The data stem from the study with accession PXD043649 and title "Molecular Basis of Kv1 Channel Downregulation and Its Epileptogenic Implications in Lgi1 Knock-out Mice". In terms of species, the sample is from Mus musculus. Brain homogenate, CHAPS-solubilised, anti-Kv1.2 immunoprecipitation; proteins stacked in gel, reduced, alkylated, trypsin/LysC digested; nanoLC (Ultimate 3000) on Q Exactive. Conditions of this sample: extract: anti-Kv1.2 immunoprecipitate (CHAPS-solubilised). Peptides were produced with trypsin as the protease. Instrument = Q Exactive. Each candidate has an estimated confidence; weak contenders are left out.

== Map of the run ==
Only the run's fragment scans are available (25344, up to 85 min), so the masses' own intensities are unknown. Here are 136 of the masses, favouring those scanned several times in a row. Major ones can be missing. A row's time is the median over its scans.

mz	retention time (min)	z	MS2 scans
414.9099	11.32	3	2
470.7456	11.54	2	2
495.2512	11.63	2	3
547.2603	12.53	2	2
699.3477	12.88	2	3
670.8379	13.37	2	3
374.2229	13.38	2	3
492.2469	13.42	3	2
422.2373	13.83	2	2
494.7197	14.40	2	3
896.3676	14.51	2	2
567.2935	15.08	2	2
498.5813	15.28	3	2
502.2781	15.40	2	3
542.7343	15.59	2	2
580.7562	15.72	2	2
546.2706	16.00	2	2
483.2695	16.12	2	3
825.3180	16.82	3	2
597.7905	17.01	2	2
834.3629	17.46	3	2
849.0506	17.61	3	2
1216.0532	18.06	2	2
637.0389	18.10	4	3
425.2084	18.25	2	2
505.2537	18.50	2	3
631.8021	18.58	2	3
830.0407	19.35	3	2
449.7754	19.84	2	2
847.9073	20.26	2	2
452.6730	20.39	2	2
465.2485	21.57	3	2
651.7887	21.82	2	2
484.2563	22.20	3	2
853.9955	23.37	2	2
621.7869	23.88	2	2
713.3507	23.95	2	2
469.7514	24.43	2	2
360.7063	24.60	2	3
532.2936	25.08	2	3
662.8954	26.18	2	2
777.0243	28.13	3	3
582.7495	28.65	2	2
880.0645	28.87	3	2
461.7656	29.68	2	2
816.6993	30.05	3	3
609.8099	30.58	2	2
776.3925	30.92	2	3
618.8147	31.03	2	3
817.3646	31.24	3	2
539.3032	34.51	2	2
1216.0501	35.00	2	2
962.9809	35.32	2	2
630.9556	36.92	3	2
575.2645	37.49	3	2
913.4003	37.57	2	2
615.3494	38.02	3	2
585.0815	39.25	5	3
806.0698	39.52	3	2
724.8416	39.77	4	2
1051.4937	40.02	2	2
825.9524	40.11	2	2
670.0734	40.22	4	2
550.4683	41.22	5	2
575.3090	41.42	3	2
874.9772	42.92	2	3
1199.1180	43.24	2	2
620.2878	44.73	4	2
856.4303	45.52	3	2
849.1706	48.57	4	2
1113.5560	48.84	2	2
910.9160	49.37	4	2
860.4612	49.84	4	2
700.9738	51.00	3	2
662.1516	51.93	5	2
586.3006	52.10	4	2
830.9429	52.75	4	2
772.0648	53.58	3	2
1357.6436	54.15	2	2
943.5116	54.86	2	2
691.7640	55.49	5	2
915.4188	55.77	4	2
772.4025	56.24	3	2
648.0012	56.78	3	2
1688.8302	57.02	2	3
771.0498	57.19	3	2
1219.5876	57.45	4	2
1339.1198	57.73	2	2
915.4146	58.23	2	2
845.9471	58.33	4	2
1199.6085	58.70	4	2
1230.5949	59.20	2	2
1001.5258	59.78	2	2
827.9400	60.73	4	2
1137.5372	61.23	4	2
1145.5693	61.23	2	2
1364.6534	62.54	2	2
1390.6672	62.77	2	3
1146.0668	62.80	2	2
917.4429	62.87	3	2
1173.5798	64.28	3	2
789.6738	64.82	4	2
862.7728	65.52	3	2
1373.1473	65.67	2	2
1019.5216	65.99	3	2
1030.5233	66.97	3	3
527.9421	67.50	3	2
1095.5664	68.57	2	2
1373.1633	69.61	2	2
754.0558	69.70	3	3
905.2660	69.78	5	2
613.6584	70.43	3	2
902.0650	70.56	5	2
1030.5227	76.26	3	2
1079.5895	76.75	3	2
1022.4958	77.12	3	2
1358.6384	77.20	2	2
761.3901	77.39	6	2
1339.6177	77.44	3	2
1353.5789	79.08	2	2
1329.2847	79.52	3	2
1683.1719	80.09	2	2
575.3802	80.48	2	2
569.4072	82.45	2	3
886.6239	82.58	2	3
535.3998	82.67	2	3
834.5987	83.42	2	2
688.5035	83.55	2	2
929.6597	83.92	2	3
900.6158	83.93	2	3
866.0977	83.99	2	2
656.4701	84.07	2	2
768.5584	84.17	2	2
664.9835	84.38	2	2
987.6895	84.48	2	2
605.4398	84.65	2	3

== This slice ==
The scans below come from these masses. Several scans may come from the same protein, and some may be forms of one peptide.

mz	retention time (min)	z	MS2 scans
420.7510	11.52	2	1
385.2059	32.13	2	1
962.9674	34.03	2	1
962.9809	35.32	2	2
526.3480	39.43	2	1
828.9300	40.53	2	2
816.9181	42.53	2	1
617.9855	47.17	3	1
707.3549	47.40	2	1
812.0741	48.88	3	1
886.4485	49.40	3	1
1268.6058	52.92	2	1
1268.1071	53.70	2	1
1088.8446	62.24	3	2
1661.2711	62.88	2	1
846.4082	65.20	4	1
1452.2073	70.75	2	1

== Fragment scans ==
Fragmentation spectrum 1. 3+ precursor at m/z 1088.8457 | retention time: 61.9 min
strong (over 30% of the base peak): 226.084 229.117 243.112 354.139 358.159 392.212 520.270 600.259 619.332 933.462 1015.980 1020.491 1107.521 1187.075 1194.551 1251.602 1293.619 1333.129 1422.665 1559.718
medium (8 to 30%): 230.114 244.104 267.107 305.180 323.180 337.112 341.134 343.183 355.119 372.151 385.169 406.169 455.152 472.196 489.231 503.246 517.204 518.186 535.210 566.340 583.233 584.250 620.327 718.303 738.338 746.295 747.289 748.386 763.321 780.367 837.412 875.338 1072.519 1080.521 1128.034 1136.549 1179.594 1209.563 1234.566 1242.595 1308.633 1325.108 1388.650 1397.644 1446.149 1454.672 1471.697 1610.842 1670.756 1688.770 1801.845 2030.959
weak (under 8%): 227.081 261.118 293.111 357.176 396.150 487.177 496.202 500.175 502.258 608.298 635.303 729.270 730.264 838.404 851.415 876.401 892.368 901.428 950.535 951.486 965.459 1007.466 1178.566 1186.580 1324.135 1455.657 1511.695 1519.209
Top candidate: DIENQYETQITQIEHEVSSSGQEVQSSAK (prob. 99%)
Explained peaks:
229.117: b2
230.114: int. TQ
267.107: int. EH
293.111: int. YE
305.180: y3
354.139: int. ENQ-H2O
357.176: int. IEN
358.159: b3
372.151: int. ENQ
392.212: y4
396.150: int. EHE
406.169: int. NQY
472.196: b4
502.258: y5-H2O
503.246: y5-NH3
520.270: y5
535.210: int. ENQY
583.233: b5-NH3
600.259: b5
619.332: y6
746.295: b6-NH3
748.386: y7
763.321: b6
780.367: y15^2
875.338: b7-NH3
892.368: b7
901.428: y17^2
933.462: y9
965.459: y18^2
1007.466: y19-NH3^2
1015.980: y19^2
1020.491: y10
1072.519: y20^2
1107.521: y11
1128.034: y21-NH3^2
1136.549: y21^2
1178.566: y22-NH3^2
1187.075: y22^2
1194.551: y12
1234.566: b10
1242.595: y23-H2O^2
1251.602: y23^2
1293.619: y13
1324.135: y24-H2O^2
1333.129: y24^2
1388.650: y25-NH3^2
1422.665: y14
1559.718: y15
1670.756: y16-H2O
1688.770: y16
1801.845: y17
2030.959: y19

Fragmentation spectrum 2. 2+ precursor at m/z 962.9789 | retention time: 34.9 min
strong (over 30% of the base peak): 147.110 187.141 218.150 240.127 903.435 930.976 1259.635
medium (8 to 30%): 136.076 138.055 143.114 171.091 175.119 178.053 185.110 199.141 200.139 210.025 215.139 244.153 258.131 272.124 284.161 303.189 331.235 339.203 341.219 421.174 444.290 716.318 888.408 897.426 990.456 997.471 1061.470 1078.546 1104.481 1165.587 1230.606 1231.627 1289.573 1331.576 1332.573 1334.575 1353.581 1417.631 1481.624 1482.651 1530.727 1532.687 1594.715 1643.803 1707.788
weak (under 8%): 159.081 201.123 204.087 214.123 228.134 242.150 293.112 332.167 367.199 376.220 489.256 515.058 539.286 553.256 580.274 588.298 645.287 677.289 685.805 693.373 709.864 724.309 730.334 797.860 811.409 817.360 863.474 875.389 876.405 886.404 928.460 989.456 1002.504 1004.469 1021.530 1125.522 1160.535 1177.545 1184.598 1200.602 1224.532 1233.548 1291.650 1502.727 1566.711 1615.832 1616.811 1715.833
Top candidate: TLNDM[Oxidation]RQE[Carbamidomethyl]YEQLIAK (prob. 50%); alternatively TLND[Carbamidomethyl]M[Oxidation]RQEYEQLIAK (prob. 25%)
Explained peaks for the leading candidate:
136.076: imm. Y
147.110: y1
187.141: a2
200.139: y2-H2O
201.123: y2-NH3
215.139: b2
218.150: y2
331.235: y3
421.174: int. YEQ
677.289: b10^2
797.860: b12^2
811.409: b7-CH4SO
875.389: b7
903.435: y14-H2O^2
930.976: prec-CH4SO^2
997.471: b8-CH4SO
1061.470: b8
1160.535: b9-CH4SO
1224.532: b9
1289.573: b10-CH4SO
1353.581: b10
1417.631: b11-CH4SO
1481.624: b11
1530.727: b12-CH4SO
1566.711: a12
1594.715: b12
1643.803: b13-CH4SO
1707.788: b13

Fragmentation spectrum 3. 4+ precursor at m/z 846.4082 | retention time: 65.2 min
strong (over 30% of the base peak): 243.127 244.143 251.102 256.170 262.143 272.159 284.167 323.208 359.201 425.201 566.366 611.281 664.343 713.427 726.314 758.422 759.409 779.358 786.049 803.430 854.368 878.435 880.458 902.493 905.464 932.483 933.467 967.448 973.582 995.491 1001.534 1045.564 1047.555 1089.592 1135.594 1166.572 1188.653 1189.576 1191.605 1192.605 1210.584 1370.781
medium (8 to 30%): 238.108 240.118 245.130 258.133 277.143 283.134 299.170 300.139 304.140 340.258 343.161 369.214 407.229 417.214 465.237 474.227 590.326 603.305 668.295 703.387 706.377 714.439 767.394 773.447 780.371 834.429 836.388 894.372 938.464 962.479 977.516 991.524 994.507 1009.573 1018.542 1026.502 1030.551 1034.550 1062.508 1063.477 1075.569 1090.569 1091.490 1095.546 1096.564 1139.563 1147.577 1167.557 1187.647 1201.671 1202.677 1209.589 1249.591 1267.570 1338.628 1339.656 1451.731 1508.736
Top candidate: LASYLDKVQALE[Carbamidomethyl]EANNDLENKIQDWYDK (prob. 20%); alternatively LASYLDKVQALEEANND[Carbamidomethyl]LENKIQDWYDK (prob. 20%); alternatively LASYLDKVQALEE[Carbamidomethyl]ANNDLENKIQDWYDK (prob. 20%); alternatively LASYLDKVQALEEANNDLE[Carbamidomethyl]NKIQDWYDK (prob. 10%)
Explained peaks for the leading candidate:
262.143: y2
272.159: b3
299.170: int. VQA
343.161: int. NDL
417.214: b4-H2O
425.201: y3
611.281: y4
726.314: y5
854.368: y6
967.448: y7
1001.534: b9-NH3
1018.542: b9
1089.592: b10
1095.546: y8
1202.677: b11
1209.589: y9
1338.628: y10
1451.731: y11

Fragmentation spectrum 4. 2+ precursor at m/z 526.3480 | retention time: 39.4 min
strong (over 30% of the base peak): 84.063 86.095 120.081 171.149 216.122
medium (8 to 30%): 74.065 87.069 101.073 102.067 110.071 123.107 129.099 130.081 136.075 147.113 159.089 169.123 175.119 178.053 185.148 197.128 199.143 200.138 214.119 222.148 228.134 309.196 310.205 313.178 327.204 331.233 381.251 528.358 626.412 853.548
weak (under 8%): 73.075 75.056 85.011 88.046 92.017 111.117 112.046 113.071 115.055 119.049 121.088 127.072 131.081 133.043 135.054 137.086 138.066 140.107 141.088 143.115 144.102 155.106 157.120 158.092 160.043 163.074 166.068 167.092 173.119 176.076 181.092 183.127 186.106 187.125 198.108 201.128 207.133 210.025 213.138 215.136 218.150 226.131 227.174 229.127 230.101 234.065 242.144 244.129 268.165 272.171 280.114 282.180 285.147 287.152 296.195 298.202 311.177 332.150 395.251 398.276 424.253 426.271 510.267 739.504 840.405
Top candidate: VVNIVPVIAK (prob. 99%)
Explained peaks:
86.095: imm. L/I
147.113: y1
171.149: a2
199.143: b2
200.138: y2-H2O
218.150: y2
296.195: int. VPV
327.204: int. VNI
331.233: y3
381.251: int. PVIA
398.276: a4
424.253: int. NIVP
426.271: b4
739.504: y7
853.548: y8

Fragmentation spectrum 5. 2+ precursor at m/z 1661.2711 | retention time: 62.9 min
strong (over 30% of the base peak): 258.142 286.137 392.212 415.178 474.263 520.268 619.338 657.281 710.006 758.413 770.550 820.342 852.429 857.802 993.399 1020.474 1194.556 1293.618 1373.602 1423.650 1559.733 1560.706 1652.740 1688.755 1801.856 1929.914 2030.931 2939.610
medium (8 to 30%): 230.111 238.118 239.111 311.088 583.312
Compared with scan 1, the neutral mass is about 57.01 Da heavier. Shared peaks include that scan's y6, y10, y12, y13, y15, y16, y17 and y19. Shifted by that mass: that scan's b2 to 286.137, b3 to 415.178, b5 to 657.281, b6 to 820.342.
Top candidate: D[Carbamidomethyl]IENQYETQITQIEHEVSSSGQEVQSSAK (prob. 55%); alternatively [Carbamidomethyl]-DIENQYETQITQIEHEVSSSGQEVQSSAK (prob. 15%)
Explained peaks for the leading candidate:
230.111: int. TQ
258.142: a2
286.137: b2
392.212: y4
415.178: b3
520.268: y5
619.338: y6
657.281: b5
820.342: b6
1020.474: y10
1194.556: y12
1293.618: y13
1559.733: y15
1652.740: prec-NH3^2
1688.755: y16
1801.856: y17
1929.914: y18
2030.931: y19

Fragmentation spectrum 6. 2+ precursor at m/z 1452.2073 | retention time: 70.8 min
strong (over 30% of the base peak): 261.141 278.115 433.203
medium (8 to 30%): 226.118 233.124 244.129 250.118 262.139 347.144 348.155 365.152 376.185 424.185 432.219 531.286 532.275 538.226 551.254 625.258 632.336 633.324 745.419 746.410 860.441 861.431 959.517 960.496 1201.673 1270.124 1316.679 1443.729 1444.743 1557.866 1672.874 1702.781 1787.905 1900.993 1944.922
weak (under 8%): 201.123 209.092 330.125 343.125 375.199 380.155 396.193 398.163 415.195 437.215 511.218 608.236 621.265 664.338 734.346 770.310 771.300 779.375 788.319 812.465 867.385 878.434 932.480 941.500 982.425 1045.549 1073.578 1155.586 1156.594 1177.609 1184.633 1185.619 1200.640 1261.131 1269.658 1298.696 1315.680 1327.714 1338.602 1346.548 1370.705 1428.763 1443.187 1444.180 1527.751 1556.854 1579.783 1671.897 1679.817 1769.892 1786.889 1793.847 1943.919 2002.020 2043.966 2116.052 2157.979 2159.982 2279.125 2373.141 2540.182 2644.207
Top candidate: NYSPYYNTIDDLKDQIVDLTVGNN[Deamidated]K (prob. 95%)
Explained peaks:
201.123: int. TV
244.129: y2-H2O
250.118: a2
262.139: y2
278.115: b2
348.155: int. YSP
365.152: b3
376.185: y3
415.195: y4-H2O
424.185: int. PYY
433.203: y4
511.218: int. YSPY
532.275: y5
538.226: int. PYYN
608.236: b5-NH3
625.258: b5
633.324: y6
746.410: y7
770.310: b6-H2O
771.300: b6-NH3
788.319: b6
861.431: y8
960.496: y9
1073.578: y10
1184.633: y11-NH3
1261.131: y22-H2O^2
1270.124: y22^2
1316.679: y12
1346.548: b11
1443.187: prec-H2O^2
1444.743: y13
1557.866: y14
1672.874: y15
1702.781: b14
1769.892: y16-H2O
1787.905: y16
1900.993: y17
1943.919: b16
1944.922: b16 isotope
2002.020: y18
2116.052: y19
2157.979: b18
2279.125: y20

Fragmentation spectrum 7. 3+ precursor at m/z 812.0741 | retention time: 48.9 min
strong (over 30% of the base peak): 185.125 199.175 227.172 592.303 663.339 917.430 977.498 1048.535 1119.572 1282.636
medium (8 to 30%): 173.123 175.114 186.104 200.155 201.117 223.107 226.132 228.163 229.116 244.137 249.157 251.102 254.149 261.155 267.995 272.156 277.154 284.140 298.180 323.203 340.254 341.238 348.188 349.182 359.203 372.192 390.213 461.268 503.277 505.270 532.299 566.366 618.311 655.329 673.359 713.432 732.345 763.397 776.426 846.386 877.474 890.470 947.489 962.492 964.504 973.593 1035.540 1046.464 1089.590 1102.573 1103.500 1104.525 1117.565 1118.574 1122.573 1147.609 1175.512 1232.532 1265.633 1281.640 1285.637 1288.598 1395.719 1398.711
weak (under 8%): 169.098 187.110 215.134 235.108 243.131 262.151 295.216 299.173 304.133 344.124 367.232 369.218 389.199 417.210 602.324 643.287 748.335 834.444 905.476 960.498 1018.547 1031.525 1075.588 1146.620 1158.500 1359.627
Top candidate: LASYLD[Carbamidomethyl]KVQALEEANNDLENK (prob. 35%); alternatively LASYLDK[Carbamidomethyl]VQALEEANNDLENK (prob. 30%)
Explained peaks for the leading candidate:
185.125: b2
254.149: b3-H2O
261.155: y2
272.156: b3
372.192: y3-H2O
417.210: b4-H2O
503.277: y4
618.311: y5
732.345: y6
846.386: y7
917.430: y8
1046.464: y9
1075.588: b9
1146.620: b10
1158.500: y10-NH3
1175.512: y10
1288.598: y11
1359.627: y12

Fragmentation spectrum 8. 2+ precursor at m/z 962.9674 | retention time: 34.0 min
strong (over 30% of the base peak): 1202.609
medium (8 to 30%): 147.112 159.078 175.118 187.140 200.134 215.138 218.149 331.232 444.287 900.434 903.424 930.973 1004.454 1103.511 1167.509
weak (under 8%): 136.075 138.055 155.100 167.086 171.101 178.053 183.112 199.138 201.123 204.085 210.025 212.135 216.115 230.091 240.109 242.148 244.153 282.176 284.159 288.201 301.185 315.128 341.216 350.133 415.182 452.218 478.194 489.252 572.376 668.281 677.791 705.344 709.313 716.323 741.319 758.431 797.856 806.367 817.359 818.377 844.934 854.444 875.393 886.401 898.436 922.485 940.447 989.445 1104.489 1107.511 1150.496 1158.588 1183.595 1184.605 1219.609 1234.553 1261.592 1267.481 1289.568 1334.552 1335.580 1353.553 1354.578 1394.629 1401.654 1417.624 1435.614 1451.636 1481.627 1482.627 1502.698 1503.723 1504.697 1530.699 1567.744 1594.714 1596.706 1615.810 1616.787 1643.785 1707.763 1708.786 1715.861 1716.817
Top candidate: TLNDM[Oxidation]RQEYE[Carbamidomethyl]QLIAK (prob. 90%)
Explained peaks:
136.075: imm. Y
147.112: y1
201.123: y2-NH3
215.138: b2
218.149: y2
301.185: a3
331.232: y3
478.194: int. YE[Carbamidomethyl]Q
572.376: y5
668.281: b10-H2O^2
741.319: b11^2
758.431: y6
797.856: b12^2
875.393: b7
930.973: prec-CH4SO^2
940.447: b8-CH4SO
1004.454: b8
1103.511: b9-CH4SO
1150.496: b9-NH3
1167.509: b9
1289.568: b10-CH4SO
1335.580: b10-H2O
1353.553: b10
1417.624: b11-CH4SO
1481.627: b11
1482.627: b11 isotope
1594.714: b12
1643.785: b13-CH4SO

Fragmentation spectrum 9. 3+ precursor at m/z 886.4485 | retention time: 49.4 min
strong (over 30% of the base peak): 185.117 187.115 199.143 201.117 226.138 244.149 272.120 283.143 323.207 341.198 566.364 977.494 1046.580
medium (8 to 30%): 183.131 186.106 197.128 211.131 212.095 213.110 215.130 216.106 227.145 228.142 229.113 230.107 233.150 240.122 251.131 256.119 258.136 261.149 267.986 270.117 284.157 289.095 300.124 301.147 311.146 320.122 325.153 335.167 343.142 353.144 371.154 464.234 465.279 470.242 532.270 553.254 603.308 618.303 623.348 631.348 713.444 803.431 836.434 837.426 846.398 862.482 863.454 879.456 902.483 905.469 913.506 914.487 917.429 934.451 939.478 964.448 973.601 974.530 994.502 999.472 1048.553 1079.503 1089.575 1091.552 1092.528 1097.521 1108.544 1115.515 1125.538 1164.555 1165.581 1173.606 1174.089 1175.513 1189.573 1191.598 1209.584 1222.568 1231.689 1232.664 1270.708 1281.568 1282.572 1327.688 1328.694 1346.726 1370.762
Top candidate: YFPDGTVTW[Oxidation]EVDGKPLTTGIETSK (prob. 35%)
Explained peaks:
283.143: a2
464.234: y4
836.434: y8
939.478: y17^2
1046.580: y10
1165.581: y22-NH3^2
1174.089: y22^2
1231.689: y12
1328.694: y13-H2O
1346.726: y13

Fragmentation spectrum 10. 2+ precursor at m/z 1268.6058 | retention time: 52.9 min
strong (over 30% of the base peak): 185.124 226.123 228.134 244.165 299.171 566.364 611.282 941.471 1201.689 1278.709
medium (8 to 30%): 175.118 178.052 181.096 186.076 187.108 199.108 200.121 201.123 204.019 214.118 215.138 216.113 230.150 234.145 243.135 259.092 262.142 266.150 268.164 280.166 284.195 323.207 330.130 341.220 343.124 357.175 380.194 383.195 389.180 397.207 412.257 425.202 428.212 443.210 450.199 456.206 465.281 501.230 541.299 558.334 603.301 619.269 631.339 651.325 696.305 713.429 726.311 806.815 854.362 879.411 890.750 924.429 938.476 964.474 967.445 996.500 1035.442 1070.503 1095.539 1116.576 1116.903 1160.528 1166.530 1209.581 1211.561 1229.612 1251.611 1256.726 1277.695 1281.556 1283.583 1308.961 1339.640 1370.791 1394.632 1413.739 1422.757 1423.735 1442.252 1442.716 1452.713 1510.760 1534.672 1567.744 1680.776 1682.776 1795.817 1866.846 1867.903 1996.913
Top candidate: VQALEEANNDLEN[Deamidated]KIQDWYDK (prob. 65%); alternatively VQALEEAN[Deamidated]NDLENKIQDWYDK (prob. 15%)
Explained peaks for the leading candidate:
228.134: b2
262.142: y2
299.171: b3
330.130: int. EEA
357.175: int. IQD
412.257: b4
425.202: y3
541.299: b5
611.282: y4
726.311: y5
854.362: y6
967.445: y7
1095.539: y8
1339.640: y10
1452.713: y11
1567.744: y12
1795.817: y14
1866.846: y15

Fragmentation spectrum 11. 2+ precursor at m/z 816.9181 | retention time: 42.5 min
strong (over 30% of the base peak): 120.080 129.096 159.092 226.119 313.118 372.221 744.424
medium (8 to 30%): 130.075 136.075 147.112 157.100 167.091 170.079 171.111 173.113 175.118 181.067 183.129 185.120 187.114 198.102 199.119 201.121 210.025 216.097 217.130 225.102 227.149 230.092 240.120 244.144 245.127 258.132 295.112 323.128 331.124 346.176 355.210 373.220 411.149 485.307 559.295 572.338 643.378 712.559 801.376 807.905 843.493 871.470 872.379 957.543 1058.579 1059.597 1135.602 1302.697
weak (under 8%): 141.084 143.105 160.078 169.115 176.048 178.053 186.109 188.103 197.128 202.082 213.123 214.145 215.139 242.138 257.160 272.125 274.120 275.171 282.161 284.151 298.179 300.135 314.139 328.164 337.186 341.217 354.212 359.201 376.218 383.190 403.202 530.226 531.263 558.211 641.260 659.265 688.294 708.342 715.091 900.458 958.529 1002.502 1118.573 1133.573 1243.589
Top candidate: QSDPFTNVTASLPQK (prob. 99%)
Explained peaks:
120.080: imm. F
147.112: y1
188.103: a2
216.097: b2
257.160: y2-H2O
275.171: y2
328.164: int. PFT-H2O
331.124: b3
346.176: int. PFT
354.212: y3-H2O
372.221: y3
411.149: b4-NH3
485.307: y4
572.338: y5
643.378: y6
659.265: b6-NH3
744.424: y7
807.905: prec-H2O^2
843.493: y8
872.379: b8-NH3
1058.579: y10
1243.589: b12-H2O
1302.697: y12

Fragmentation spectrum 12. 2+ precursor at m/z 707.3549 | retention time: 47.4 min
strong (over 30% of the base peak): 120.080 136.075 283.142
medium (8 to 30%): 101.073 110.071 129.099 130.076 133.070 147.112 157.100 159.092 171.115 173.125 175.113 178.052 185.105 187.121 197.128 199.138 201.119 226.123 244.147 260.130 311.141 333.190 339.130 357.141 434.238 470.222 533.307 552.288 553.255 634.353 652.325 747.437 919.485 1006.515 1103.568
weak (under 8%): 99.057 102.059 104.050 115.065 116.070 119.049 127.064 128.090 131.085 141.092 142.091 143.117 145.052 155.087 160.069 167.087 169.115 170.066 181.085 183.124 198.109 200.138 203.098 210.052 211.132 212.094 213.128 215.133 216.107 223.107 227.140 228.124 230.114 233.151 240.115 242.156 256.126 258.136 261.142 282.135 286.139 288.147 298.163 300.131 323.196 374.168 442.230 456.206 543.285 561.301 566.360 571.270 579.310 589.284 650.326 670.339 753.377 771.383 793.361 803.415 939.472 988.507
Top candidate: FYPSD[Carbamidomethyl]ITVTWK (prob. 90%)
Explained peaks:
120.080: imm. F
136.075: imm. Y
147.112: y1
159.092: imm. W
283.142: a2
286.139: int. D[Carbamidomethyl]I
311.141: b2
333.190: y2
339.130: int. PSD[Carbamidomethyl]-H2O
357.141: int. PSD[Carbamidomethyl]
434.238: y3
470.222: int. PSD[Carbamidomethyl]I
533.307: y4
543.285: y9-H2O^2
552.288: y9^2
571.270: int. PSD[Carbamidomethyl]IT
634.353: y5
670.339: int. PSD[Carbamidomethyl]ITV
747.437: y6
919.485: y7
988.507: y8-H2O
1006.515: y8
1103.568: y9

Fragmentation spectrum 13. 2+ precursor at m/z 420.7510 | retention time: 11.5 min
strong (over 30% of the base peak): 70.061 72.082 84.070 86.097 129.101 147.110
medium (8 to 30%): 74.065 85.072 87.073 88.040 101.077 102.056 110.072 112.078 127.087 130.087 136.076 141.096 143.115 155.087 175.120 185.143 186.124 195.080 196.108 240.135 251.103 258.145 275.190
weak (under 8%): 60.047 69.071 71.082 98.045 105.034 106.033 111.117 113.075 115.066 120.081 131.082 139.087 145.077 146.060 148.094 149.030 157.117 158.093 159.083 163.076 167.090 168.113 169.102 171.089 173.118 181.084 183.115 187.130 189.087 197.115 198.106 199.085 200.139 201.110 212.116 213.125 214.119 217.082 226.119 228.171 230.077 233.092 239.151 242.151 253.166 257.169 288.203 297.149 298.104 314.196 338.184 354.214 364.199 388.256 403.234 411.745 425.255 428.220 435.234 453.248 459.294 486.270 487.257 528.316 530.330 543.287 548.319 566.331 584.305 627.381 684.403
Top candidate: K[Formyl]GPAAIQK (prob. 50%); alternatively [Formyl]-KGPAAIQK (prob. 20%)
Explained peaks for the leading candidate:
86.097: imm. L/I
129.101: a1
130.087: y1-NH3
186.124: a2
187.130: a2 isotope
196.108: b2-H2O
214.119: b2
226.119: int. GPA
240.135: int. PAA
258.145: y2-NH3
314.196: y6^2
364.199: b4-H2O
388.256: y3
411.745: prec-H2O^2
425.255: a5
435.234: b5-H2O
453.248: b5
459.294: y4
530.330: y5
548.319: b6-H2O
566.331: b6
627.381: y6
684.403: y7

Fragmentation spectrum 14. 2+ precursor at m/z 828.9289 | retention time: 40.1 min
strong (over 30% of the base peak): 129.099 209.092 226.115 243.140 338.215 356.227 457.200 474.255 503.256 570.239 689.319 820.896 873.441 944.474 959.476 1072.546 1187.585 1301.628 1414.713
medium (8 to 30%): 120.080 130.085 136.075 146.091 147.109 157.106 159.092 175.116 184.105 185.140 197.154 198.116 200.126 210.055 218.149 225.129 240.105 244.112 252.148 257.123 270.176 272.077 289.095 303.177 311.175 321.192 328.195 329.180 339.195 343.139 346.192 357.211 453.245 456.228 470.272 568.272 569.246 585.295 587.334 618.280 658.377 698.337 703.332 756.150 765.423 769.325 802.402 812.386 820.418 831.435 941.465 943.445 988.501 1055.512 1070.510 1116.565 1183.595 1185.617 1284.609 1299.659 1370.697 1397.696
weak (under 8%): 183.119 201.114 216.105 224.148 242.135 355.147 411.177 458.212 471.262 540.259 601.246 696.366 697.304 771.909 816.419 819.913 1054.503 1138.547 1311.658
Top candidate: QNANLQTAIAEAEQR (prob. 90%)
Explained peaks:
157.106: y1-H2O
175.116: y1
303.177: y2
503.256: y4
703.332: y6
816.419: y7
819.913: prec-H2O^2
988.501: y9
1116.565: y10
1397.696: y13-NH3
1414.713: y13

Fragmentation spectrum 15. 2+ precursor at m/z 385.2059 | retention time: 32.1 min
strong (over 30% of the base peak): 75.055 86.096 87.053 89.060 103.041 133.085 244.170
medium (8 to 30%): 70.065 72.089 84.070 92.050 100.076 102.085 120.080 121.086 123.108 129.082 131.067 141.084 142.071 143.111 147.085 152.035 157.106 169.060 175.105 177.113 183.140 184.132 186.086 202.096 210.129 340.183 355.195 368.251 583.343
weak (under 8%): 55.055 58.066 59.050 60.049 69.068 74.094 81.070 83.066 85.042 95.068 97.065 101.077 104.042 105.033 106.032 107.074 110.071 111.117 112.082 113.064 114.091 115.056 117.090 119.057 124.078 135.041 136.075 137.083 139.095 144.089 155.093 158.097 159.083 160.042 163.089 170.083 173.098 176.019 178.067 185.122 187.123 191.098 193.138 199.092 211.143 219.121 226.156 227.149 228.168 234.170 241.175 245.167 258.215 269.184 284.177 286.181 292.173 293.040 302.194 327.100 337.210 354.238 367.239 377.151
Top candidate: unidentified

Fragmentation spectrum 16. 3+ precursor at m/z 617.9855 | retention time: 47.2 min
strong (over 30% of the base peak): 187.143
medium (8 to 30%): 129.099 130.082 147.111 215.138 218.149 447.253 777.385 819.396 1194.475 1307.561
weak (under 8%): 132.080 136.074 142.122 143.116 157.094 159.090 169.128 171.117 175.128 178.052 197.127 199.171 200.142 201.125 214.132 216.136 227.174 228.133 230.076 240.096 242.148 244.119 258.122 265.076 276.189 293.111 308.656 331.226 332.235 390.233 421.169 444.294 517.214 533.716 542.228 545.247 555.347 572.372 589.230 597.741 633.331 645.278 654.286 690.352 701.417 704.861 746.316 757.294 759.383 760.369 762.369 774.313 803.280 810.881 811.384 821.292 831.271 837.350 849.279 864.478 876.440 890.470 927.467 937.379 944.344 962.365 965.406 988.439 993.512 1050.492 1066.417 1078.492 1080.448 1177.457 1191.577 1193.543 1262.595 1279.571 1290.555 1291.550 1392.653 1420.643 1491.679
Relative to scan 8, this peptide measures about 72.99 Da lighter. Recurring here: scan 8's b2, y1, y2, y3 and y5.
Top candidate: TLNDMRQEYEQLIAK (prob. 99%)
Explained peaks:
136.074: imm. Y
147.111: y1
187.143: a2
197.127: b2-H2O
201.125: y2-NH3
215.138: b2
218.149: y2
227.174: int. LI
228.133: int. LN
230.076: int. ND
242.148: int. QL
293.111: int. EY
331.226: y3
421.169: int. QEY
517.214: int. NDMR
545.247: int. MRQE
555.347: y5-NH3
572.372: y5
701.417: y6
704.861: y11^2
762.369: y12^2
810.881: y13-NH3^2
811.384: y13-NH3^2 isotope
819.396: y13^2
864.478: y7
988.439: b8
993.512: y8

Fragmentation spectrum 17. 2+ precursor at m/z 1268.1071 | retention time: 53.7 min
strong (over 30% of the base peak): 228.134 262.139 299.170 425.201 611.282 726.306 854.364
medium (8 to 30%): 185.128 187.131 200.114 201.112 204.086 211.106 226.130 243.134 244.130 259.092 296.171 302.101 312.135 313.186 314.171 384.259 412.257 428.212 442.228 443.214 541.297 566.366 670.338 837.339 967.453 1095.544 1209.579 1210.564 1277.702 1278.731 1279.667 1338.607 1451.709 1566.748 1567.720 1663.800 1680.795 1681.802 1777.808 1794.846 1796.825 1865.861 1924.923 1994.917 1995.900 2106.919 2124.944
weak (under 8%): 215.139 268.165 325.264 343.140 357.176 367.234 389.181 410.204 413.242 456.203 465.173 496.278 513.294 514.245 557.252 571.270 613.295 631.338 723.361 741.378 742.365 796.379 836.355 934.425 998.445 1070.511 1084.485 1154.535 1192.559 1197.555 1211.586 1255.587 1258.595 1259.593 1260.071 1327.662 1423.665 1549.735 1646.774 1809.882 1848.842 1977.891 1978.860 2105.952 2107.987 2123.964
Top candidate: VQALEEANNDLENKIQDWYDK (prob. 99%)
Explained peaks:
185.128: int. AL
211.106: b2-NH3
215.139: int. LE-CO
228.134: b2
243.134: int. LE
244.130: y2-H2O
259.092: int. EE
262.139: y2
299.170: b3
313.186: int. QAL
314.171: int. ALE
357.176: int. LEN
384.259: a4
412.257: b4
425.201: y3
442.228: int. QALE
443.214: int. ALEE
465.173: int. DWY
541.297: b5
611.282: y4
670.338: b6
723.361: b7-H2O
726.306: y5
741.378: b7
836.355: y6-H2O
837.339: y6-NH3
854.364: y6
967.453: y7
1084.485: b10
1095.544: y8
1154.535: y19^2
1192.559: y9-NH3
1197.555: b11
1209.579: y9
1259.593: prec-NH3^2
1451.709: y11
1549.735: y12-NH3
1566.748: y12
1663.800: b15-H2O
1680.795: y13
1681.802: y13 isotope
1777.808: y14-NH3
1794.846: y14
1809.882: b16
1848.842: y15-NH3
1865.861: y15
1924.923: b17
1977.891: y16-NH3
1994.917: y16
2105.952: y17-H2O
2106.919: y17-NH3
2123.964: y17

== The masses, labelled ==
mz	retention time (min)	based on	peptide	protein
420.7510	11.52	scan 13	K[Formyl]GPAAIQK (uncertain)	KRT9 of Homo sapiens (or a close relative), a contaminant, if the peptide is right
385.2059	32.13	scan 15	unknown	-
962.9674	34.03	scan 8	TLNDM[Oxidation]RQEYE[Carbamidomethyl]QLIAK	KRT9 of Homo sapiens (or a close relative), a contaminant
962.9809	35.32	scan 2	TLNDM[Oxidation]RQE[Carbamidomethyl]YEQLIAK (only a guess)	KRT9 of Homo sapiens (or a close relative), a contaminant, if the peptide is right
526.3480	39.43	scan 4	VVNIVPVIAK	Septin9
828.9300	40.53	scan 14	QNANLQTAIAEAEQR	-
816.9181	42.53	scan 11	QSDPFTNVTASLPQK	Rab11fip2
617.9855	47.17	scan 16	TLNDMRQEYEQLIAK	KRT9 of Homo sapiens (or a close relative), a contaminant
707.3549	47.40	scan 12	FYPSD[Carbamidomethyl]ITVTWK	-
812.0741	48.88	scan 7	LASYLD[Carbamidomethyl]KVQALEEANNDLENK (only a guess)	KRT9 of Homo sapiens (or a close relative), a contaminant, if the peptide is right
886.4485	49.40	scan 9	YFPDGTVTW[Oxidation]EVDGKPLTTGIETSK (only a guess)	-
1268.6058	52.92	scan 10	VQALEEANNDLEN[Deamidated]KIQDWYDK (site uncertain)	KRT9 of Homo sapiens (or a close relative), a contaminant
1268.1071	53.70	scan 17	VQALEEANNDLENKIQDWYDK	KRT9 of Homo sapiens (or a close relative), a contaminant
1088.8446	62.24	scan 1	DIENQYETQITQIEHEVSSSGQEVQSSAK	KRT9 of Homo sapiens (or a close relative), a contaminant
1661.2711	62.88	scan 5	D[Carbamidomethyl]IENQYETQITQIEHEVSSSGQEVQSSAK (uncertain)	KRT9 of Homo sapiens (or a close relative), a contaminant, if the peptide is right
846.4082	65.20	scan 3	LASYLDKVQALE[Carbamidomethyl]EANNDLENKIQDWYDK (only a guess)	KRT9 of Homo sapiens (or a close relative), a contaminant, if the peptide is right
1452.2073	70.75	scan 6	NYSPYYNTIDDLKDQIVDLTVGNN[Deamidated]K	KRT9 of Homo sapiens (or a close relative), a contaminant

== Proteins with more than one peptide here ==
- Scans 1, 6, 8, 10, 16 and 17: 4 peptides of Keratin, type I cytoskeletal 9 (KRT9, P35527, Homo sapiens), a common contaminant. These scans cover residues 171-191, 200-224, 322-336 and 340-368 of its 623 residues. Scans 2, 3, 5, 7 and 13 may belong here too.